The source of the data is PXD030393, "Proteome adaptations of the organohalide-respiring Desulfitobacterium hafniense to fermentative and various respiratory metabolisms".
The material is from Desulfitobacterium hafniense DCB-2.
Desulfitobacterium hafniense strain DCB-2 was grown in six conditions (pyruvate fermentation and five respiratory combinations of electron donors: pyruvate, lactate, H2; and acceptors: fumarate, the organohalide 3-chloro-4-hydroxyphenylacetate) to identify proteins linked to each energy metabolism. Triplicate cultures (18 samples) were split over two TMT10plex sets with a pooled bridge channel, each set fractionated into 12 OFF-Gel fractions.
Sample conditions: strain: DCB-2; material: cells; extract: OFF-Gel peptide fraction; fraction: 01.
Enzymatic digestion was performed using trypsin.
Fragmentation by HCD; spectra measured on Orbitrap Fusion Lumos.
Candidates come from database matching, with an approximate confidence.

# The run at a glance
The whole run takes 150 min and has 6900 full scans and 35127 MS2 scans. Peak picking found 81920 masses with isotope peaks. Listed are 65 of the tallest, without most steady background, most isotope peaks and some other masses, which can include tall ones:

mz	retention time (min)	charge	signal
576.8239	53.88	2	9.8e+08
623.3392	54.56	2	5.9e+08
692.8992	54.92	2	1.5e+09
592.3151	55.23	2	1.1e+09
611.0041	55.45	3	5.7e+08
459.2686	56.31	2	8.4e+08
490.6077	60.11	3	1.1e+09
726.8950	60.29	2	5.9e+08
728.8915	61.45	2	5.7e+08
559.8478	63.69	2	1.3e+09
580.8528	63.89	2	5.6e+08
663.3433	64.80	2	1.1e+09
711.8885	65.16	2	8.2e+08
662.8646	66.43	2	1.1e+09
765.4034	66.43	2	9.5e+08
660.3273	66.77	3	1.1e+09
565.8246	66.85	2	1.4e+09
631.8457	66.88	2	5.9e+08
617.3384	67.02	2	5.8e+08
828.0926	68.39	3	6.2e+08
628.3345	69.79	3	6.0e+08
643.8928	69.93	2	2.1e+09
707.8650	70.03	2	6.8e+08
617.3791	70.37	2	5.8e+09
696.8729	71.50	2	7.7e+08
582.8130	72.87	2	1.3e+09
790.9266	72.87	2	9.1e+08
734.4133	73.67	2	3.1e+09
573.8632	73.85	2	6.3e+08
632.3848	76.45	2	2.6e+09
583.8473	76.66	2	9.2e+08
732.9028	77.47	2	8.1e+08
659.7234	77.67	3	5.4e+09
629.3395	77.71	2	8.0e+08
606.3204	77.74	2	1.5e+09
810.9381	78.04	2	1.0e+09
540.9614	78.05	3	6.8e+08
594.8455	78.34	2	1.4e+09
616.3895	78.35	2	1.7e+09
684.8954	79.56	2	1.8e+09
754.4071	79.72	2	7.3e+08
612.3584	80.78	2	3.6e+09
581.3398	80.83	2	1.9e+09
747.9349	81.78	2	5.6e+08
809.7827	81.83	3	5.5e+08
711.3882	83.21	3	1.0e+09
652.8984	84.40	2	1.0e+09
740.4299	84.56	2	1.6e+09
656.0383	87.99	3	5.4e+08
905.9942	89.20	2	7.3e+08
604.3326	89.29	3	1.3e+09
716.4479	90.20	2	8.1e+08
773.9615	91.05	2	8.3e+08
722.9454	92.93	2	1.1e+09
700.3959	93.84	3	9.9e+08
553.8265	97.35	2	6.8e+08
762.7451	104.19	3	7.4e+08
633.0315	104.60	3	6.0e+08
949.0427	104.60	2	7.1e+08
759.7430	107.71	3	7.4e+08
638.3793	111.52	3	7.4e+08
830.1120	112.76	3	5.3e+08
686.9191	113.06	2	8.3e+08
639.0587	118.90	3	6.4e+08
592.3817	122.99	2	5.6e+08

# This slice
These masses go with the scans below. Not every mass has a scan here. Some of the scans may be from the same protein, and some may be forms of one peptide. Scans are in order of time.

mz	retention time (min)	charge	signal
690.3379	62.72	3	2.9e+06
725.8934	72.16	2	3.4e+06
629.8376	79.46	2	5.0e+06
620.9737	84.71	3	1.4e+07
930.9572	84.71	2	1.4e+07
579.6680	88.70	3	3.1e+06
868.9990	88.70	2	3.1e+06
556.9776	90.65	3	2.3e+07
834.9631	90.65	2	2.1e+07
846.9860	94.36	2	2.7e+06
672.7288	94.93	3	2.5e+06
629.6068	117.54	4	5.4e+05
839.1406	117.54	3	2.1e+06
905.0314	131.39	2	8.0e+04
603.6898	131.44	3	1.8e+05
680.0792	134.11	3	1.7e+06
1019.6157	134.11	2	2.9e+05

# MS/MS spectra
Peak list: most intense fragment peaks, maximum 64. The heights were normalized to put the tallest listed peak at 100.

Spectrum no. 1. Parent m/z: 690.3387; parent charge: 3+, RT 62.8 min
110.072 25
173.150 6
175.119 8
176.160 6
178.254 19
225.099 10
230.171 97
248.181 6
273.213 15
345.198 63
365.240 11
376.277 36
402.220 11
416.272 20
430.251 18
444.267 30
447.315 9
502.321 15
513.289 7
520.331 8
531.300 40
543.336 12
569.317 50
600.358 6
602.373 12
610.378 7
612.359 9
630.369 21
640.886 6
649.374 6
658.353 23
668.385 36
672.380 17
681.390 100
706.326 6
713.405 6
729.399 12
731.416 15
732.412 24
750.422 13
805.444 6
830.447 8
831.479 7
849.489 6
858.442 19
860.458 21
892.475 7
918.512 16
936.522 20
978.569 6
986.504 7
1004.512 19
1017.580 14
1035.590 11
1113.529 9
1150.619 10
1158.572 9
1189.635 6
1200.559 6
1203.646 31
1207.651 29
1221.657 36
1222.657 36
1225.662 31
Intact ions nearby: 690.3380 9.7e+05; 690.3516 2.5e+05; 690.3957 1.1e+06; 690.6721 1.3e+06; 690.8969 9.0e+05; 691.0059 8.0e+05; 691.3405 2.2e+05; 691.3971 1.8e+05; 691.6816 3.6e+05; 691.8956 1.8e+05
Ion assignments:
y1+ +R	175.119
y5+	569.317
y6+ +V	668.385
y7+ +H	805.444
y8+ +S	892.475
b2+ +(tmt)-AE	430.251
b3+ +I	543.336
b4+ +E	672.380
b5+ +G	729.399
b6+ +E	858.442
b9-CH4SO+	1113.529
b10-CH4SO+	1200.559
a1+	273.213
a6+	830.447
imm(H)	110.072
tag ion	230.171
Rank 1: (tmt)-AEIEGEM(ox)GDSHVGLH(ox)AR
Estimated probability: 70%
Other possibilities: -
Source protein: Protein RecA (recA, B8G068), if the peptide is right

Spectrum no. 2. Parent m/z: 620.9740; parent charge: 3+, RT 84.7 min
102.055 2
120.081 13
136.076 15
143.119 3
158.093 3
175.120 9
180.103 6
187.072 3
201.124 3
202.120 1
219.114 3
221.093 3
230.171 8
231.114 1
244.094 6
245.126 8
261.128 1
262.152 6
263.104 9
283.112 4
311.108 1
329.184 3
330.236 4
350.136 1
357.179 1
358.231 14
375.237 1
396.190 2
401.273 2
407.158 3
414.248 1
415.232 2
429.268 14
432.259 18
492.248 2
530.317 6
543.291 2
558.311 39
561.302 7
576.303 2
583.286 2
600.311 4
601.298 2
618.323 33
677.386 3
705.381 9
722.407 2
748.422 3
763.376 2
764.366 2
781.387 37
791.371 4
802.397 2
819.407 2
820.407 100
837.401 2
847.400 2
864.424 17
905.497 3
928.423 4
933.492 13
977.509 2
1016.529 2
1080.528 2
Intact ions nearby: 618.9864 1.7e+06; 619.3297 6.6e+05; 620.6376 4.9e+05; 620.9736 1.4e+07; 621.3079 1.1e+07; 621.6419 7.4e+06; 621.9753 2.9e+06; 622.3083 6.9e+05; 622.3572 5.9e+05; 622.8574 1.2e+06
Ion assignments:
y1+ +R	175.120
y2+ +S	262.152
y3+ +I	375.237
y4+ +G	432.259
y5+ +E	561.302
y6+ +G	618.323
y7+ +Y	781.387
y8+ +M(ox)	928.423
b1+ +(tmt)-Q	358.231
b2+ +A	429.268
b3+ +E	558.311
b4+ +F	705.381
b5+ +D	820.407
b6+ +I	933.492
b7+ +M(ox)	1080.528
y1-NH3+	158.093
y2-NH3+	245.126
y4-H2O+	414.248
y4-NH3+	415.232
y5-H2O+	543.291
y6-H2O+	600.311
y6-NH3+	601.298
y7-H2O+	763.376
y7-NH3+	764.366
y8-CH4SO+	864.424
y9-CH4SO+	977.509
b5-H2O+	802.397
b7-CH4SO+	1016.529
a1+	330.236
a2+	401.273
a3+	530.317
a4+	677.386
a6+	905.497
internal-GE	187.072
internal-IS	201.124
internal-YG	221.093
internal-GEG	244.094
internal-IM(ox)	261.128
internal-FD	263.104
internal-M(ox)Y-CO	283.112
internal-M(ox)Y	311.108
internal-YGE	350.136
internal-GEGI	357.179
internal-YGEG	407.158
imm(E)	102.055
imm(F)	120.081
imm(Y)	136.076
tag ion	230.171
Rank 1: (tmt)-QAEFDIM(ox)YGEGISR
Estimated probability: 99%
Other possibilities: -
Source protein: Protein RecA (recA, B8G068)

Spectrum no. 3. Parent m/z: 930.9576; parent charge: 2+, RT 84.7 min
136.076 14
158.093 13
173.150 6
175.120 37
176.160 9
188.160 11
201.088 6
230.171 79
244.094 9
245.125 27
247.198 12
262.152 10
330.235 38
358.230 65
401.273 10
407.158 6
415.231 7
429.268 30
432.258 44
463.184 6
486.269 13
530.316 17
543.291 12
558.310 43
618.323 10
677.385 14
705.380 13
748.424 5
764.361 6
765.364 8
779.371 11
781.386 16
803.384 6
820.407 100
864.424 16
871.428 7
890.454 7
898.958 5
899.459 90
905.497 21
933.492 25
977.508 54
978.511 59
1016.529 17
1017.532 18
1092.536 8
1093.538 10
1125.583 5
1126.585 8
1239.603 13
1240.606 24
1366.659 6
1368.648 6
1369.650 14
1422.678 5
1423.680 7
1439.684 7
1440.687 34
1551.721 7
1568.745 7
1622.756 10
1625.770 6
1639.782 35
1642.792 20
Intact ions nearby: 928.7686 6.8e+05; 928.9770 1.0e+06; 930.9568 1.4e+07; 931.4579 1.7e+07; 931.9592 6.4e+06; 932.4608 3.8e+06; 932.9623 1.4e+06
The same neutral mass as scan 2, in a different charge state and at about the same time. The peaks in common include scan 2's b4+, b5+, b6+, y1+, y2+, y4+, y6+ and y7+.
Ion assignments:
y1+ +R	175.120
y2+ +S	262.152
y4+ +GI	432.258
y6+ +GE	618.323
y7+ +Y	781.386
b1+ +(tmt)-Q	358.230
b2+ +A	429.268
b3+ +E	558.310
b4+ +F	705.380
b5+ +D	820.407
b6+ +I	933.492
y1-NH3+	158.093
y2-NH3+	245.125
y4-NH3+	415.231
y5-H2O+	543.291
y7-NH3+	764.361
y8-CH4SO+	864.424
y9-CH4SO+	977.508
y10-CH4SO+	1092.536
y11-CH4SO+	1239.603
y12-CH4SO+	1368.648
y13-CH4SO+	1439.684
b5-NH3+	803.384
b7-CH4SO+	1016.529
b11-CH4SO+	1422.678
a1+	330.235
a2+	401.273
a3+	530.316
a4+	677.385
a6+	905.497
precursor-CH4SO++	898.958
internal-AE	201.088
internal-GEG	244.094
internal-YGEG	407.158
internal-AEFD	463.184
imm(Y)	136.076
tag ion	230.171
y9-CH4SO+ isotope	978.511
b7-CH4SO+ isotope	1017.532
y10-CH4SO+ isotope	1093.538
b11-CH4SO+ isotope	1423.680
Rank 1: (tmt)-QAEFDIM(ox)YGEGISR
Estimated probability: 99%
Other possibilities: -
Source protein: Protein RecA (recA, B8G068)

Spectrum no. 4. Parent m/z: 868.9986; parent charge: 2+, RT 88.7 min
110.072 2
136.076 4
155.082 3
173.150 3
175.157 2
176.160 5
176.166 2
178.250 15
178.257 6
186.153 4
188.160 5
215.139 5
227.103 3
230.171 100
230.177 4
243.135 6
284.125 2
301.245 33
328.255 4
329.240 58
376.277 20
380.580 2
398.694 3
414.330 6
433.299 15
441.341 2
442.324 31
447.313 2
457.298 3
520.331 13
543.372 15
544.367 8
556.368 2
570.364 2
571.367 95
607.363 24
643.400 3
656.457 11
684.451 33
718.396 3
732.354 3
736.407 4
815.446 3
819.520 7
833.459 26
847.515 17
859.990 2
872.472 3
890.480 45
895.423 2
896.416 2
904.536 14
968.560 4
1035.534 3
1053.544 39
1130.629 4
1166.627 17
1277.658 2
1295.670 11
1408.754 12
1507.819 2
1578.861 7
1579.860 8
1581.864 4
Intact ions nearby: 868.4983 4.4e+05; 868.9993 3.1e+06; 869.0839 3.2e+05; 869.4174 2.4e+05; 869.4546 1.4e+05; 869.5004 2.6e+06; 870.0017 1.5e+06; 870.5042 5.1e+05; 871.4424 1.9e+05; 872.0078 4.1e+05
Ion assignments:
y1+ +K(tmt)	376.277
y2+ +G	433.299
y3+ +S	520.331
y4+ +S	607.363
y5+ +E	736.407
y6+ +P	833.459
y7+ +G	890.480
y8+ +Y	1053.544
y9+ +I	1166.627
y10+ +E	1295.670
y11+ +I	1408.754
b1+ +(tmt)-V	329.240
b2+ +I	442.324
b3+ +E	571.367
b4+ +I	684.451
b5+ +Y	847.515
b6+ +G	904.536
b8+ +PE	1130.629
y5-H2O+	718.396
y6-H2O+	815.446
y7-H2O+	872.472
y8-H2O+	1035.534
y10-H2O+	1277.658
a1+	301.245
a2+	414.330
a3+	543.372
a4+	656.457
a5+	819.520
precursor-H2O++	859.990
internal-GP	155.082
internal-IE-CO	215.139
internal-PE	227.103
internal-IE	243.135
internal-GPE	284.125
imm(Y)	136.076
tag ion	230.171
Rank 1: (tmt)-VIEIYGPESSGK(tmt)
Estimated probability: 99%
Other possibilities: -
Source protein: Protein RecA (recA, B8G068)

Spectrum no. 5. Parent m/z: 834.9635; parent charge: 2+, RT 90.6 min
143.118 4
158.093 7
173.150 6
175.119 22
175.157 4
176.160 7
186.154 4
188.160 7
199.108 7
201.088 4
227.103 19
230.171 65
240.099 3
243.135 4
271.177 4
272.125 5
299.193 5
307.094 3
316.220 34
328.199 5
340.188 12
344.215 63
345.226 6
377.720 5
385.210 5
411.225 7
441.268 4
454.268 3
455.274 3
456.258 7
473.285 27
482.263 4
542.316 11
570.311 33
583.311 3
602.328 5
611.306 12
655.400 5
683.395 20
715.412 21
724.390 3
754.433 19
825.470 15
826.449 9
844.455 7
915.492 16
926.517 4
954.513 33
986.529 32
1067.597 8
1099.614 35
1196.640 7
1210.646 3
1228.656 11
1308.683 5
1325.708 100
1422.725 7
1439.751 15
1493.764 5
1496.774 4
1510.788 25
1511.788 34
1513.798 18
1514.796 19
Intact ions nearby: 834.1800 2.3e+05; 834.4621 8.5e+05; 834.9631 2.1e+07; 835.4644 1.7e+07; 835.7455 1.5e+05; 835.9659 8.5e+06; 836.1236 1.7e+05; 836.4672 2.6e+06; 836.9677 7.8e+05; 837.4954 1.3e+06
Ion assignments:
y1+ +R	175.119
y3+ +GI	345.226
y4+ +Q	473.285
y5+ +E	602.328
y6+ +I	715.412
y7+ +E	844.455
y8+ +A	915.492
y9+ +A	986.529
y10+ +I	1099.614
y11+ +E	1228.656
y12+ +P	1325.708
b1+ +(tmt)-N	344.215
b2+ +P	441.268
b3+ +E	570.311
b4+ +I	683.395
b5+ +A	754.433
b6+ +A	825.470
b7+ +E	954.513
b8+ +I	1067.597
b9+ +E	1196.640
y1-NH3+	158.093
y2-NH3+	271.177
y3-NH3+	328.199
y4-H2O+	455.274
y4-NH3+	456.258
y11-H2O+	1210.646
y12-NH3+	1308.683
a1+	316.220
a3+	542.316
a4+	655.400
a7+	926.517
precursor-NH3++	826.449
internal-PE-CO	199.108
internal-AE	201.088
internal-PE	227.103
internal-EI	243.135
internal-AAE	272.125
internal-PEI	340.188
internal-EIAA	385.210
internal-PEIA	411.225
internal-PEIAA	482.263
internal-PEIAAE	611.306
tag ion	230.171
Rank 1: (tmt)-NPEIAAEIEQGIR
Estimated probability: 99%
Other possibilities: -
Source protein: Protein RecA (recA, B8G068)

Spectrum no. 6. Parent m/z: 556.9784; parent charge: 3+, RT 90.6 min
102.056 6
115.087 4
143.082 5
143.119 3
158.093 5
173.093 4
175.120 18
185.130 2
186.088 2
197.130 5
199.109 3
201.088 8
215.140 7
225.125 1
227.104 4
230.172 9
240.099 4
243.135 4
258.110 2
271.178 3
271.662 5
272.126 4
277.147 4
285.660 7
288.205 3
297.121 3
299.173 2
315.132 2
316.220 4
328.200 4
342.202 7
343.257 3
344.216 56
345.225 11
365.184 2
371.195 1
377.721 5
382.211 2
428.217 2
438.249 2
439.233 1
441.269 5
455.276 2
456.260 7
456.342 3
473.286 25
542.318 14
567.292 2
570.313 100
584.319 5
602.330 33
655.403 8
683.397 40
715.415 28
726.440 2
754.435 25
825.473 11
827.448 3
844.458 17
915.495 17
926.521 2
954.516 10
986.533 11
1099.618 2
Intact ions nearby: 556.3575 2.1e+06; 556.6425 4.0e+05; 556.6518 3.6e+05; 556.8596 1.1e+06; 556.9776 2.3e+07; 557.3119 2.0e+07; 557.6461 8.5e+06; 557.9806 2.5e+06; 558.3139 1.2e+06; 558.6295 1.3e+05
The same neutral mass as scan 5, in a different charge state and at about the same time. Recurring here: that scan's y3+, y4+, y5+, y6+, y7+, y8+, y9+ and y10+.
Ion assignments:
y1+ +R	175.120
y2+ +I	288.205
y3+ +G	345.225
y4+ +Q	473.286
y5+ +E	602.330
y6+ +I	715.415
y7+ +E	844.458
y8+ +A	915.495
y9+ +A	986.533
y10+ +I	1099.618
b1+ +(tmt)-N	344.216
b2+ +P	441.269
b3+ +E	570.313
b4+ +I	683.397
b5+ +A	754.435
b6+ +A	825.473
b7+ +E	954.516
y1-NH3+	158.093
y2-NH3+	271.178
y3-NH3+	328.200
y4-H2O+	455.276
y4-NH3+	456.260
y5-H2O+	584.319
a1+	316.220
a3+	542.318
a4+	655.403
a5+	726.440
a7+	926.521
internal-AA-CO	115.087
internal-AA	143.082
internal-AE-CO	173.093
internal-IA	185.130
internal-QG	186.088
internal-PE-CO	199.109
internal-AE	201.088
internal-EI-CO	215.140
internal-EI-H2O	225.125
internal-PE	227.104
internal-EQ-H2O	240.099
internal-EI	243.135
internal-EQ	258.110
internal-AAE	272.126
internal-EQG-H2O	297.121
internal-QGI	299.173
internal-EQG	315.132
internal-IEQ	371.195
internal-IEQG	428.217
imm(E)	102.056
tag ion	230.172
Rank 1: (tmt)-NPEIAAEIEQGIR
Estimated probability: 99%
Other possibilities: -
Source protein: Protein RecA (recA, B8G068)

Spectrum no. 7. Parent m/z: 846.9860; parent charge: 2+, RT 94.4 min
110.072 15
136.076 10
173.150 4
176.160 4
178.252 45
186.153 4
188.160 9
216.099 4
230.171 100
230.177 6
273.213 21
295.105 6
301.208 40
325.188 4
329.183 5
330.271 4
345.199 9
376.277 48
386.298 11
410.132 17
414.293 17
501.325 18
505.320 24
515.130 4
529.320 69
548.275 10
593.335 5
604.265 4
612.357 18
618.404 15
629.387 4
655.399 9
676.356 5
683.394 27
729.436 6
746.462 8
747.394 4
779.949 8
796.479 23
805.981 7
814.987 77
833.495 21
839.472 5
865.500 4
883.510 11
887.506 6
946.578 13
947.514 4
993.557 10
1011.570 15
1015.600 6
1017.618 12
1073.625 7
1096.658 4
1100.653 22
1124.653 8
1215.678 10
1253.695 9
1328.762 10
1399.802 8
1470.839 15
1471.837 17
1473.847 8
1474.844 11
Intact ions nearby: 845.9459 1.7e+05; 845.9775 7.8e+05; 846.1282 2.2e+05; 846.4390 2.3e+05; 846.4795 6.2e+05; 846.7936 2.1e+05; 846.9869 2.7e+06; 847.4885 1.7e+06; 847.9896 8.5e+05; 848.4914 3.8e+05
Ion assignments:
y1+ +K(tmt)	376.277
y2+ +E	505.320
y3+ +I	618.404
y4+ +Q	746.462
y5+ +S	833.495
y6+ +L	946.578
y7+ +A	1017.618
b1+ +(tmt)-A	301.208
b2+ +L	414.293
b3+ +D	529.320
b4+ +M(ox)	676.356
b5+ +A	747.394
b7+ +LS	947.514
y4-NH3+	729.436
y8-CH4SO+	1100.653
y9-CH4SO+	1215.678
y10-CH4SO+	1328.762
b4-CH4SO+	612.357
b5-CH4SO+	683.394
b6-CH4SO+	796.479
b7-CH4SO+	883.510
b8-CH4SO+	1011.570
b9-CH4SO+	1124.653
b10-CH4SO+	1253.695
a1+	273.213
a2+	386.298
a3+	501.325
precursor-CH4SO++	814.987
internal-LSQ	329.183
tag ion	230.171
Rank 1: (tmt)-ALDM(ox)ALSQIEK(tmt)
Estimated probability: 99%
Other possibilities: -
Source protein: Protein RecA (recA, B8G068)

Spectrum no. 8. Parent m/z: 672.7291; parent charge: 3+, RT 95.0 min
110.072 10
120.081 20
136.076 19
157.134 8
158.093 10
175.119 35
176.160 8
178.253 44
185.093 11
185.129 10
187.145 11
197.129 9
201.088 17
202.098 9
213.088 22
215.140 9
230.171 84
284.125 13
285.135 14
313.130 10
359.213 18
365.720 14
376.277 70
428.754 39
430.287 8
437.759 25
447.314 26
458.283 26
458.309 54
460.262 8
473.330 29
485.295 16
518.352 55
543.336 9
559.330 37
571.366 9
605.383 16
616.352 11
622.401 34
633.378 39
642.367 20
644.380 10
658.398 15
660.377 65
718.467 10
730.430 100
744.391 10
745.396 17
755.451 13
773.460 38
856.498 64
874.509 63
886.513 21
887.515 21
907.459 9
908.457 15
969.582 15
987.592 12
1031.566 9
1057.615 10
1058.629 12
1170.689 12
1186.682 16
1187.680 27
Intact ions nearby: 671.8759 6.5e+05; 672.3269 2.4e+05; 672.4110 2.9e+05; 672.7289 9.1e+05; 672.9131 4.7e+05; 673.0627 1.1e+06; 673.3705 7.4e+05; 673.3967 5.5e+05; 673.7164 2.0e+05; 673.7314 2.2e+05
Ion assignments:
y1+ +K(tmt)	376.277
y2+ +A	447.314
y3+ +A	518.352
y4+ +D	633.378
y5+ +P	730.430
y5++	365.720
b1+ +(tmt)-E	359.213
b2+ +V	458.283
b3+ +T	559.330
b4+ +T	660.377
b5+ +I	773.460
b6+ +T	874.509
b7+ +I	987.592
b8+ +A	1058.629
b9+ +E	1187.680
y4-NH3+	616.352
b4-H2O+	642.367
b5-H2O+	755.451
b6-H2O+	856.498
b7-H2O+	969.582
a2+	430.287
internal-IA-CO	157.134
internal-PD-CO	185.093
internal-IA	185.129
internal-TI-CO	187.145
internal-VP	197.129
internal-AE	201.088
internal-PD	213.088
internal-TI	215.140
internal-PDA	284.125
tag ion	230.171
Rank 1: (tmt)-EVTTITIAEVPDAAK(tmt)
Estimated probability: 99%
Other possibilities: -
Source protein: Transcriptional regulator, PucR family (Dhaf_1801, B8FQF7)

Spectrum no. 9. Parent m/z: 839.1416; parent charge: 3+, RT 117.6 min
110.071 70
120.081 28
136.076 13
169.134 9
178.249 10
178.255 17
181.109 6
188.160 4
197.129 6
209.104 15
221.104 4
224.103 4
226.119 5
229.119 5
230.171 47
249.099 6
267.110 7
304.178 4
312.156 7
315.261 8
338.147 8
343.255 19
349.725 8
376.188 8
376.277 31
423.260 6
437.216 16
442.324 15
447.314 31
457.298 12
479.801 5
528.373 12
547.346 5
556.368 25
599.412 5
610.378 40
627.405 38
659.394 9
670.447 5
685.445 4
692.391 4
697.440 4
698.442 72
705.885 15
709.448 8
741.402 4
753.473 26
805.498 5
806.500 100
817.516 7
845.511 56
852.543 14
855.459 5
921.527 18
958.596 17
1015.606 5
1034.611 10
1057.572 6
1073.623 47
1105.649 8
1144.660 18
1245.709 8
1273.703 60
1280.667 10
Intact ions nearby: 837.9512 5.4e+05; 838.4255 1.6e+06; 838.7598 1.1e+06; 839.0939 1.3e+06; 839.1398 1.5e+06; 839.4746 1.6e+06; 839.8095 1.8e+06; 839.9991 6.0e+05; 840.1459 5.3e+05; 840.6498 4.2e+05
Ion assignments:
y1+ +K(tmt)	376.277
y2+ +A	447.314
y3+ +Y	610.378
y4+ +V	709.448
y5+ +P	806.500
y6+ +D	921.527
y7+ +L	1034.611
y8+ +A	1105.649
b1+ +(tmt)-L	343.255
b3+ +GG	457.298
b4+ +V	556.368
b5+ +A	627.405
b6+ +A	698.442
b7+ +F	845.511
b8+ +I	958.596
b9+ +D	1073.623
b10+ +A	1144.660
b11+ +E	1273.703
b12++ +H	705.885
b13++ +A	741.402
b15++ +LD	855.459
a1+	315.261
a4+	528.373
a5+	599.412
a6+	670.447
a7+	817.516
a11+	1245.709
internal-PV-CO	169.134
internal-HA-CO	181.109
internal-PV	197.129
internal-HA	209.104
internal-ID	229.119
internal-EH-H2O	249.099
internal-EH	267.110
internal-DPV	312.156
internal-AEH	338.147
internal-FID	376.188
internal-HALD	437.216
imm(H)	110.071
imm(F)	120.081
imm(Y)	136.076
tag ion	230.171
Rank 1: (tmt)-LGGVAAFIDAEHALDPVYAK(tmt)
Estimated probability: 99%
Other possibilities: -
Source protein: Protein RecA (recA, B8G068)

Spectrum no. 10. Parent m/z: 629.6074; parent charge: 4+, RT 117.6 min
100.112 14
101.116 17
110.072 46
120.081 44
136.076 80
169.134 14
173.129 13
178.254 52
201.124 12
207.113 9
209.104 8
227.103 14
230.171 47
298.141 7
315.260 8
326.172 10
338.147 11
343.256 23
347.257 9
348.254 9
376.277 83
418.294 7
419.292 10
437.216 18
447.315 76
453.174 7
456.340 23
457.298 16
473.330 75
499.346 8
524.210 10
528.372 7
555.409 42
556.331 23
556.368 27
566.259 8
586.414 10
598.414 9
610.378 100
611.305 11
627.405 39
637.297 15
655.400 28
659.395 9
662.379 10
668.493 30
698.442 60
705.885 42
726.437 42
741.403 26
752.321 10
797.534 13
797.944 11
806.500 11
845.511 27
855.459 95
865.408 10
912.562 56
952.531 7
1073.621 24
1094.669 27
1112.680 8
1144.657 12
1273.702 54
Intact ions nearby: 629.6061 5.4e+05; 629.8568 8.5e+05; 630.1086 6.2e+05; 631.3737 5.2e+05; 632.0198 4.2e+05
Same neutral mass as scan 9, in a different charge state and at about the same time. Shared peaks include scan 9's b11+, b12++, b13++, b15++, y1+, y2+, y3+ and y5+.
Ion assignments:
y1+ +K(tmt)	376.277
y2+ +A	447.315
y3+ +Y	610.378
y5+ +PV	806.500
b1+ +(tmt)-L	343.256
b3+ +GG	457.298
b4+ +V	556.368
b5+ +A	627.405
b6+ +A	698.442
b7+ +F	845.511
b9+ +ID	1073.621
b10+ +A	1144.657
b11+ +E	1273.702
b12++ +H	705.885
b13++ +A	741.403
b14++ +L	797.944
b15++ +D	855.459
a1+	315.260
a4+	528.372
internal-HA	209.104
internal-LDP	326.172
internal-AEH	338.147
internal-HALD	437.216
internal-DAEH	453.174
imm(H)	110.072
imm(F)	120.081
imm(Y)	136.076
tag ion	230.171
Rank 1: (tmt)-LGGVAAFIDAEHALDPVYAK(tmt)
Estimated probability: 99%
Other possibilities: -
Source protein: Protein RecA (recA, B8G068)

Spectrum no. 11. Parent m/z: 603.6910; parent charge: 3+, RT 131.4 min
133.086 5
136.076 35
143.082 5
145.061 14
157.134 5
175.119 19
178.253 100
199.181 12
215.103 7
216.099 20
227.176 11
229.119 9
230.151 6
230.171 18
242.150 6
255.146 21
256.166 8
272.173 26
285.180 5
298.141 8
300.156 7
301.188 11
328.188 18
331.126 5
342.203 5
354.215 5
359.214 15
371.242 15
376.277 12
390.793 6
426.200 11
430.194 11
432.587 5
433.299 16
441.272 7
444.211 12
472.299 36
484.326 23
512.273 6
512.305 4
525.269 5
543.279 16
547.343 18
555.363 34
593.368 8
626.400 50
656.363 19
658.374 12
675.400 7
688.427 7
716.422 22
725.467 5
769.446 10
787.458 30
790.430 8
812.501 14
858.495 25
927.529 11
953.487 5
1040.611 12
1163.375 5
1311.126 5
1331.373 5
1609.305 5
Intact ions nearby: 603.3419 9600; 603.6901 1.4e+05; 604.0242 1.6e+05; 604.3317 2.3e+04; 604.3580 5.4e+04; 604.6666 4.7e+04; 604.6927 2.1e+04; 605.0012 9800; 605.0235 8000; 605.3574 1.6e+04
Ion assignments:
y1+ +R	175.119
y2+ +P	272.173
y3+ +V	371.242
y4+ +L	484.326
y5+ +A	555.363
y6+ +A	626.400
y7+ +V	725.467
y8+ +S	812.501
y9+ +D	927.529
y10+ +I	1040.611
b2+ +SG	145.061
b3+ +A	216.099
b5+ +ID	444.211
b6+ +V	543.279
b7+ +I	656.363
b8+ +I	769.446
y2-NH3+	255.146
y3-NH3+	354.215
b5-H2O+	426.200
b6-H2O+	525.269
internal-GAI	242.150
internal-AAL	256.166
internal-AID	300.156
internal-IDV	328.188
internal-IID	342.203
internal-IDVI	441.272
Rank 1: SGAIDVIIIDSVAALVPR
Estimated probability: 99%
Other possibilities: -
Source protein: Protein RecA (recA, B8G068)

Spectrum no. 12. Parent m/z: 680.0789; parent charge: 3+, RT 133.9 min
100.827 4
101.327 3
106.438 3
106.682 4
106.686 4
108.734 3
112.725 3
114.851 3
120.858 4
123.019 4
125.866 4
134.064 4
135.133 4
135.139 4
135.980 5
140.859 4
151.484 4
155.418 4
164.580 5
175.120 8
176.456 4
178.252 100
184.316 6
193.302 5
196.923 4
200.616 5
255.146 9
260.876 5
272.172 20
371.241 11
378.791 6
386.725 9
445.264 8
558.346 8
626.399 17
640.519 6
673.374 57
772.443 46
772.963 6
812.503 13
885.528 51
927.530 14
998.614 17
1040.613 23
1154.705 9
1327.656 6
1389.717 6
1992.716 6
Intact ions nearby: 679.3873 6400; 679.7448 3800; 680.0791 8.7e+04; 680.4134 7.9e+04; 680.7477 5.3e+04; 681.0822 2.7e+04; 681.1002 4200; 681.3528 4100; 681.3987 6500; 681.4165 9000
Against scan 11, this peptide measures about 229.16 Da heavier. The peaks in common include that scan's y1+, y2+, y3+, y6+, y8+, y9+ and y10+. Moved by the same mass: scan 11's b3+ to 445.264, b5+ to 673.374, b6+ to 772.443, b7+ to 885.528, b8+ to 998.614.
Ion assignments:
y1+ +R	175.120
y2+ +P	272.172
y3+ +V	371.241
y6+ +AAL	626.399
y8+ +SV	812.503
y9+ +D	927.530
y10+ +I	1040.613
b3+ +(tmt)-SGA	445.264
b4+ +I	558.346
b5+ +D	673.374
b6+ +V	772.443
b7+ +I	885.528
b8+ +I	998.614
y2-NH3+	255.146
Rank 1: (tmt)-SGAIDVIIIDSVAALVPR
Estimated probability: 99%
Other possibilities: -
Source protein: Protein RecA (recA, B8G068)

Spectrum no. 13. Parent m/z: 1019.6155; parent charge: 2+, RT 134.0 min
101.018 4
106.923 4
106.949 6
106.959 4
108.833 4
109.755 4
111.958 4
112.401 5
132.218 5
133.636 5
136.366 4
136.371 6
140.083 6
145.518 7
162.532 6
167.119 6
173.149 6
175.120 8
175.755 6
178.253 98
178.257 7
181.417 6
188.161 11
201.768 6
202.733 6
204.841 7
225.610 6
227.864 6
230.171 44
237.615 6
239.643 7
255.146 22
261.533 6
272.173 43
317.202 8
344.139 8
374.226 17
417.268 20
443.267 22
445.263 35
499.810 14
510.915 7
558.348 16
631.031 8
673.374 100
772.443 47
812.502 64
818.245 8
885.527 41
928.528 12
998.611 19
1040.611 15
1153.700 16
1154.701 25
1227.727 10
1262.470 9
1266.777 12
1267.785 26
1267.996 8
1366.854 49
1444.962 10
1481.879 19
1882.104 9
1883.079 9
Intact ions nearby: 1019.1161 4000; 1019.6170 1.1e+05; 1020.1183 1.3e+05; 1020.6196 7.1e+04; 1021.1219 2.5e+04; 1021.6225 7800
Same neutral mass as scan 12, in a different charge state and at about the same time. The peaks in common include scan 12's b5+, b6+, b7+, b8+, y1+, y2+, y8+ and y10+.
Ion assignments:
y1+ +R	175.120
y2+ +P	272.173
y8+	812.502
y10+ +ID	1040.611
y11+ +I	1153.700
y12+ +I	1266.777
b1+ +(tmt)-S	317.202
b2+ +G	374.226
b3+ +A	445.263
b4+ +I	558.348
b5+ +D	673.374
b6+ +V	772.443
b7+ +I	885.527
b8+ +I	998.611
y2-NH3+	255.146
a3+	417.268
tag ion	230.171
Rank 1: (tmt)-SGAIDVIIIDSVAALVPR
Estimated probability: 99%
Other possibilities: -
Source protein: Protein RecA (recA, B8G068)

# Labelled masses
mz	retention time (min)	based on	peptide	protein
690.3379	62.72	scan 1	(tmt)-AEIEGEM(ox)GDSHVGLH(ox)AR (uncertain)	recA, if the peptide is right
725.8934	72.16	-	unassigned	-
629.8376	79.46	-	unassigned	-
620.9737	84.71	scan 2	(tmt)-QAEFDIM(ox)YGEGISR	recA
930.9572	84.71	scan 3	(tmt)-QAEFDIM(ox)YGEGISR	recA
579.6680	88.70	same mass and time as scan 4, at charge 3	(tmt)-VIEIYGPESSGK(tmt)	recA
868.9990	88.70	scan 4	(tmt)-VIEIYGPESSGK(tmt)	recA
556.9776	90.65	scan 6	(tmt)-NPEIAAEIEQGIR	recA
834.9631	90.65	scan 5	(tmt)-NPEIAAEIEQGIR	recA
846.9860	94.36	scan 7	(tmt)-ALDM(ox)ALSQIEK(tmt)	recA
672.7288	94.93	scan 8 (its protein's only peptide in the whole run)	(tmt)-EVTTITIAEVPDAAK(tmt)	Transcriptional regulator, PucR family (B8FQF7) (rests on one peptide)
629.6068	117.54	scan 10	(tmt)-LGGVAAFIDAEHALDPVYAK(tmt)	recA
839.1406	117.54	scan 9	(tmt)-LGGVAAFIDAEHALDPVYAK(tmt)	recA
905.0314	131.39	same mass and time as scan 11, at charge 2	SGAIDVIIIDSVAALVPR	recA
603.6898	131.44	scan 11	SGAIDVIIIDSVAALVPR	recA
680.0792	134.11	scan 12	(tmt)-SGAIDVIIIDSVAALVPR	recA
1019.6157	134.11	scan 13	(tmt)-SGAIDVIIIDSVAALVPR	recA

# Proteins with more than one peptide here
- Scans 2, 3, 4, 5, 6, 7, 9, 10, 11, 12 and 13: 6 peptides of Protein RecA (recA, B8G068). These scans cover residues 9-19, 62-73, 87-106, 136-153, 258-271 and 313-325 of its 346 residues. Scan 1 may belong here too.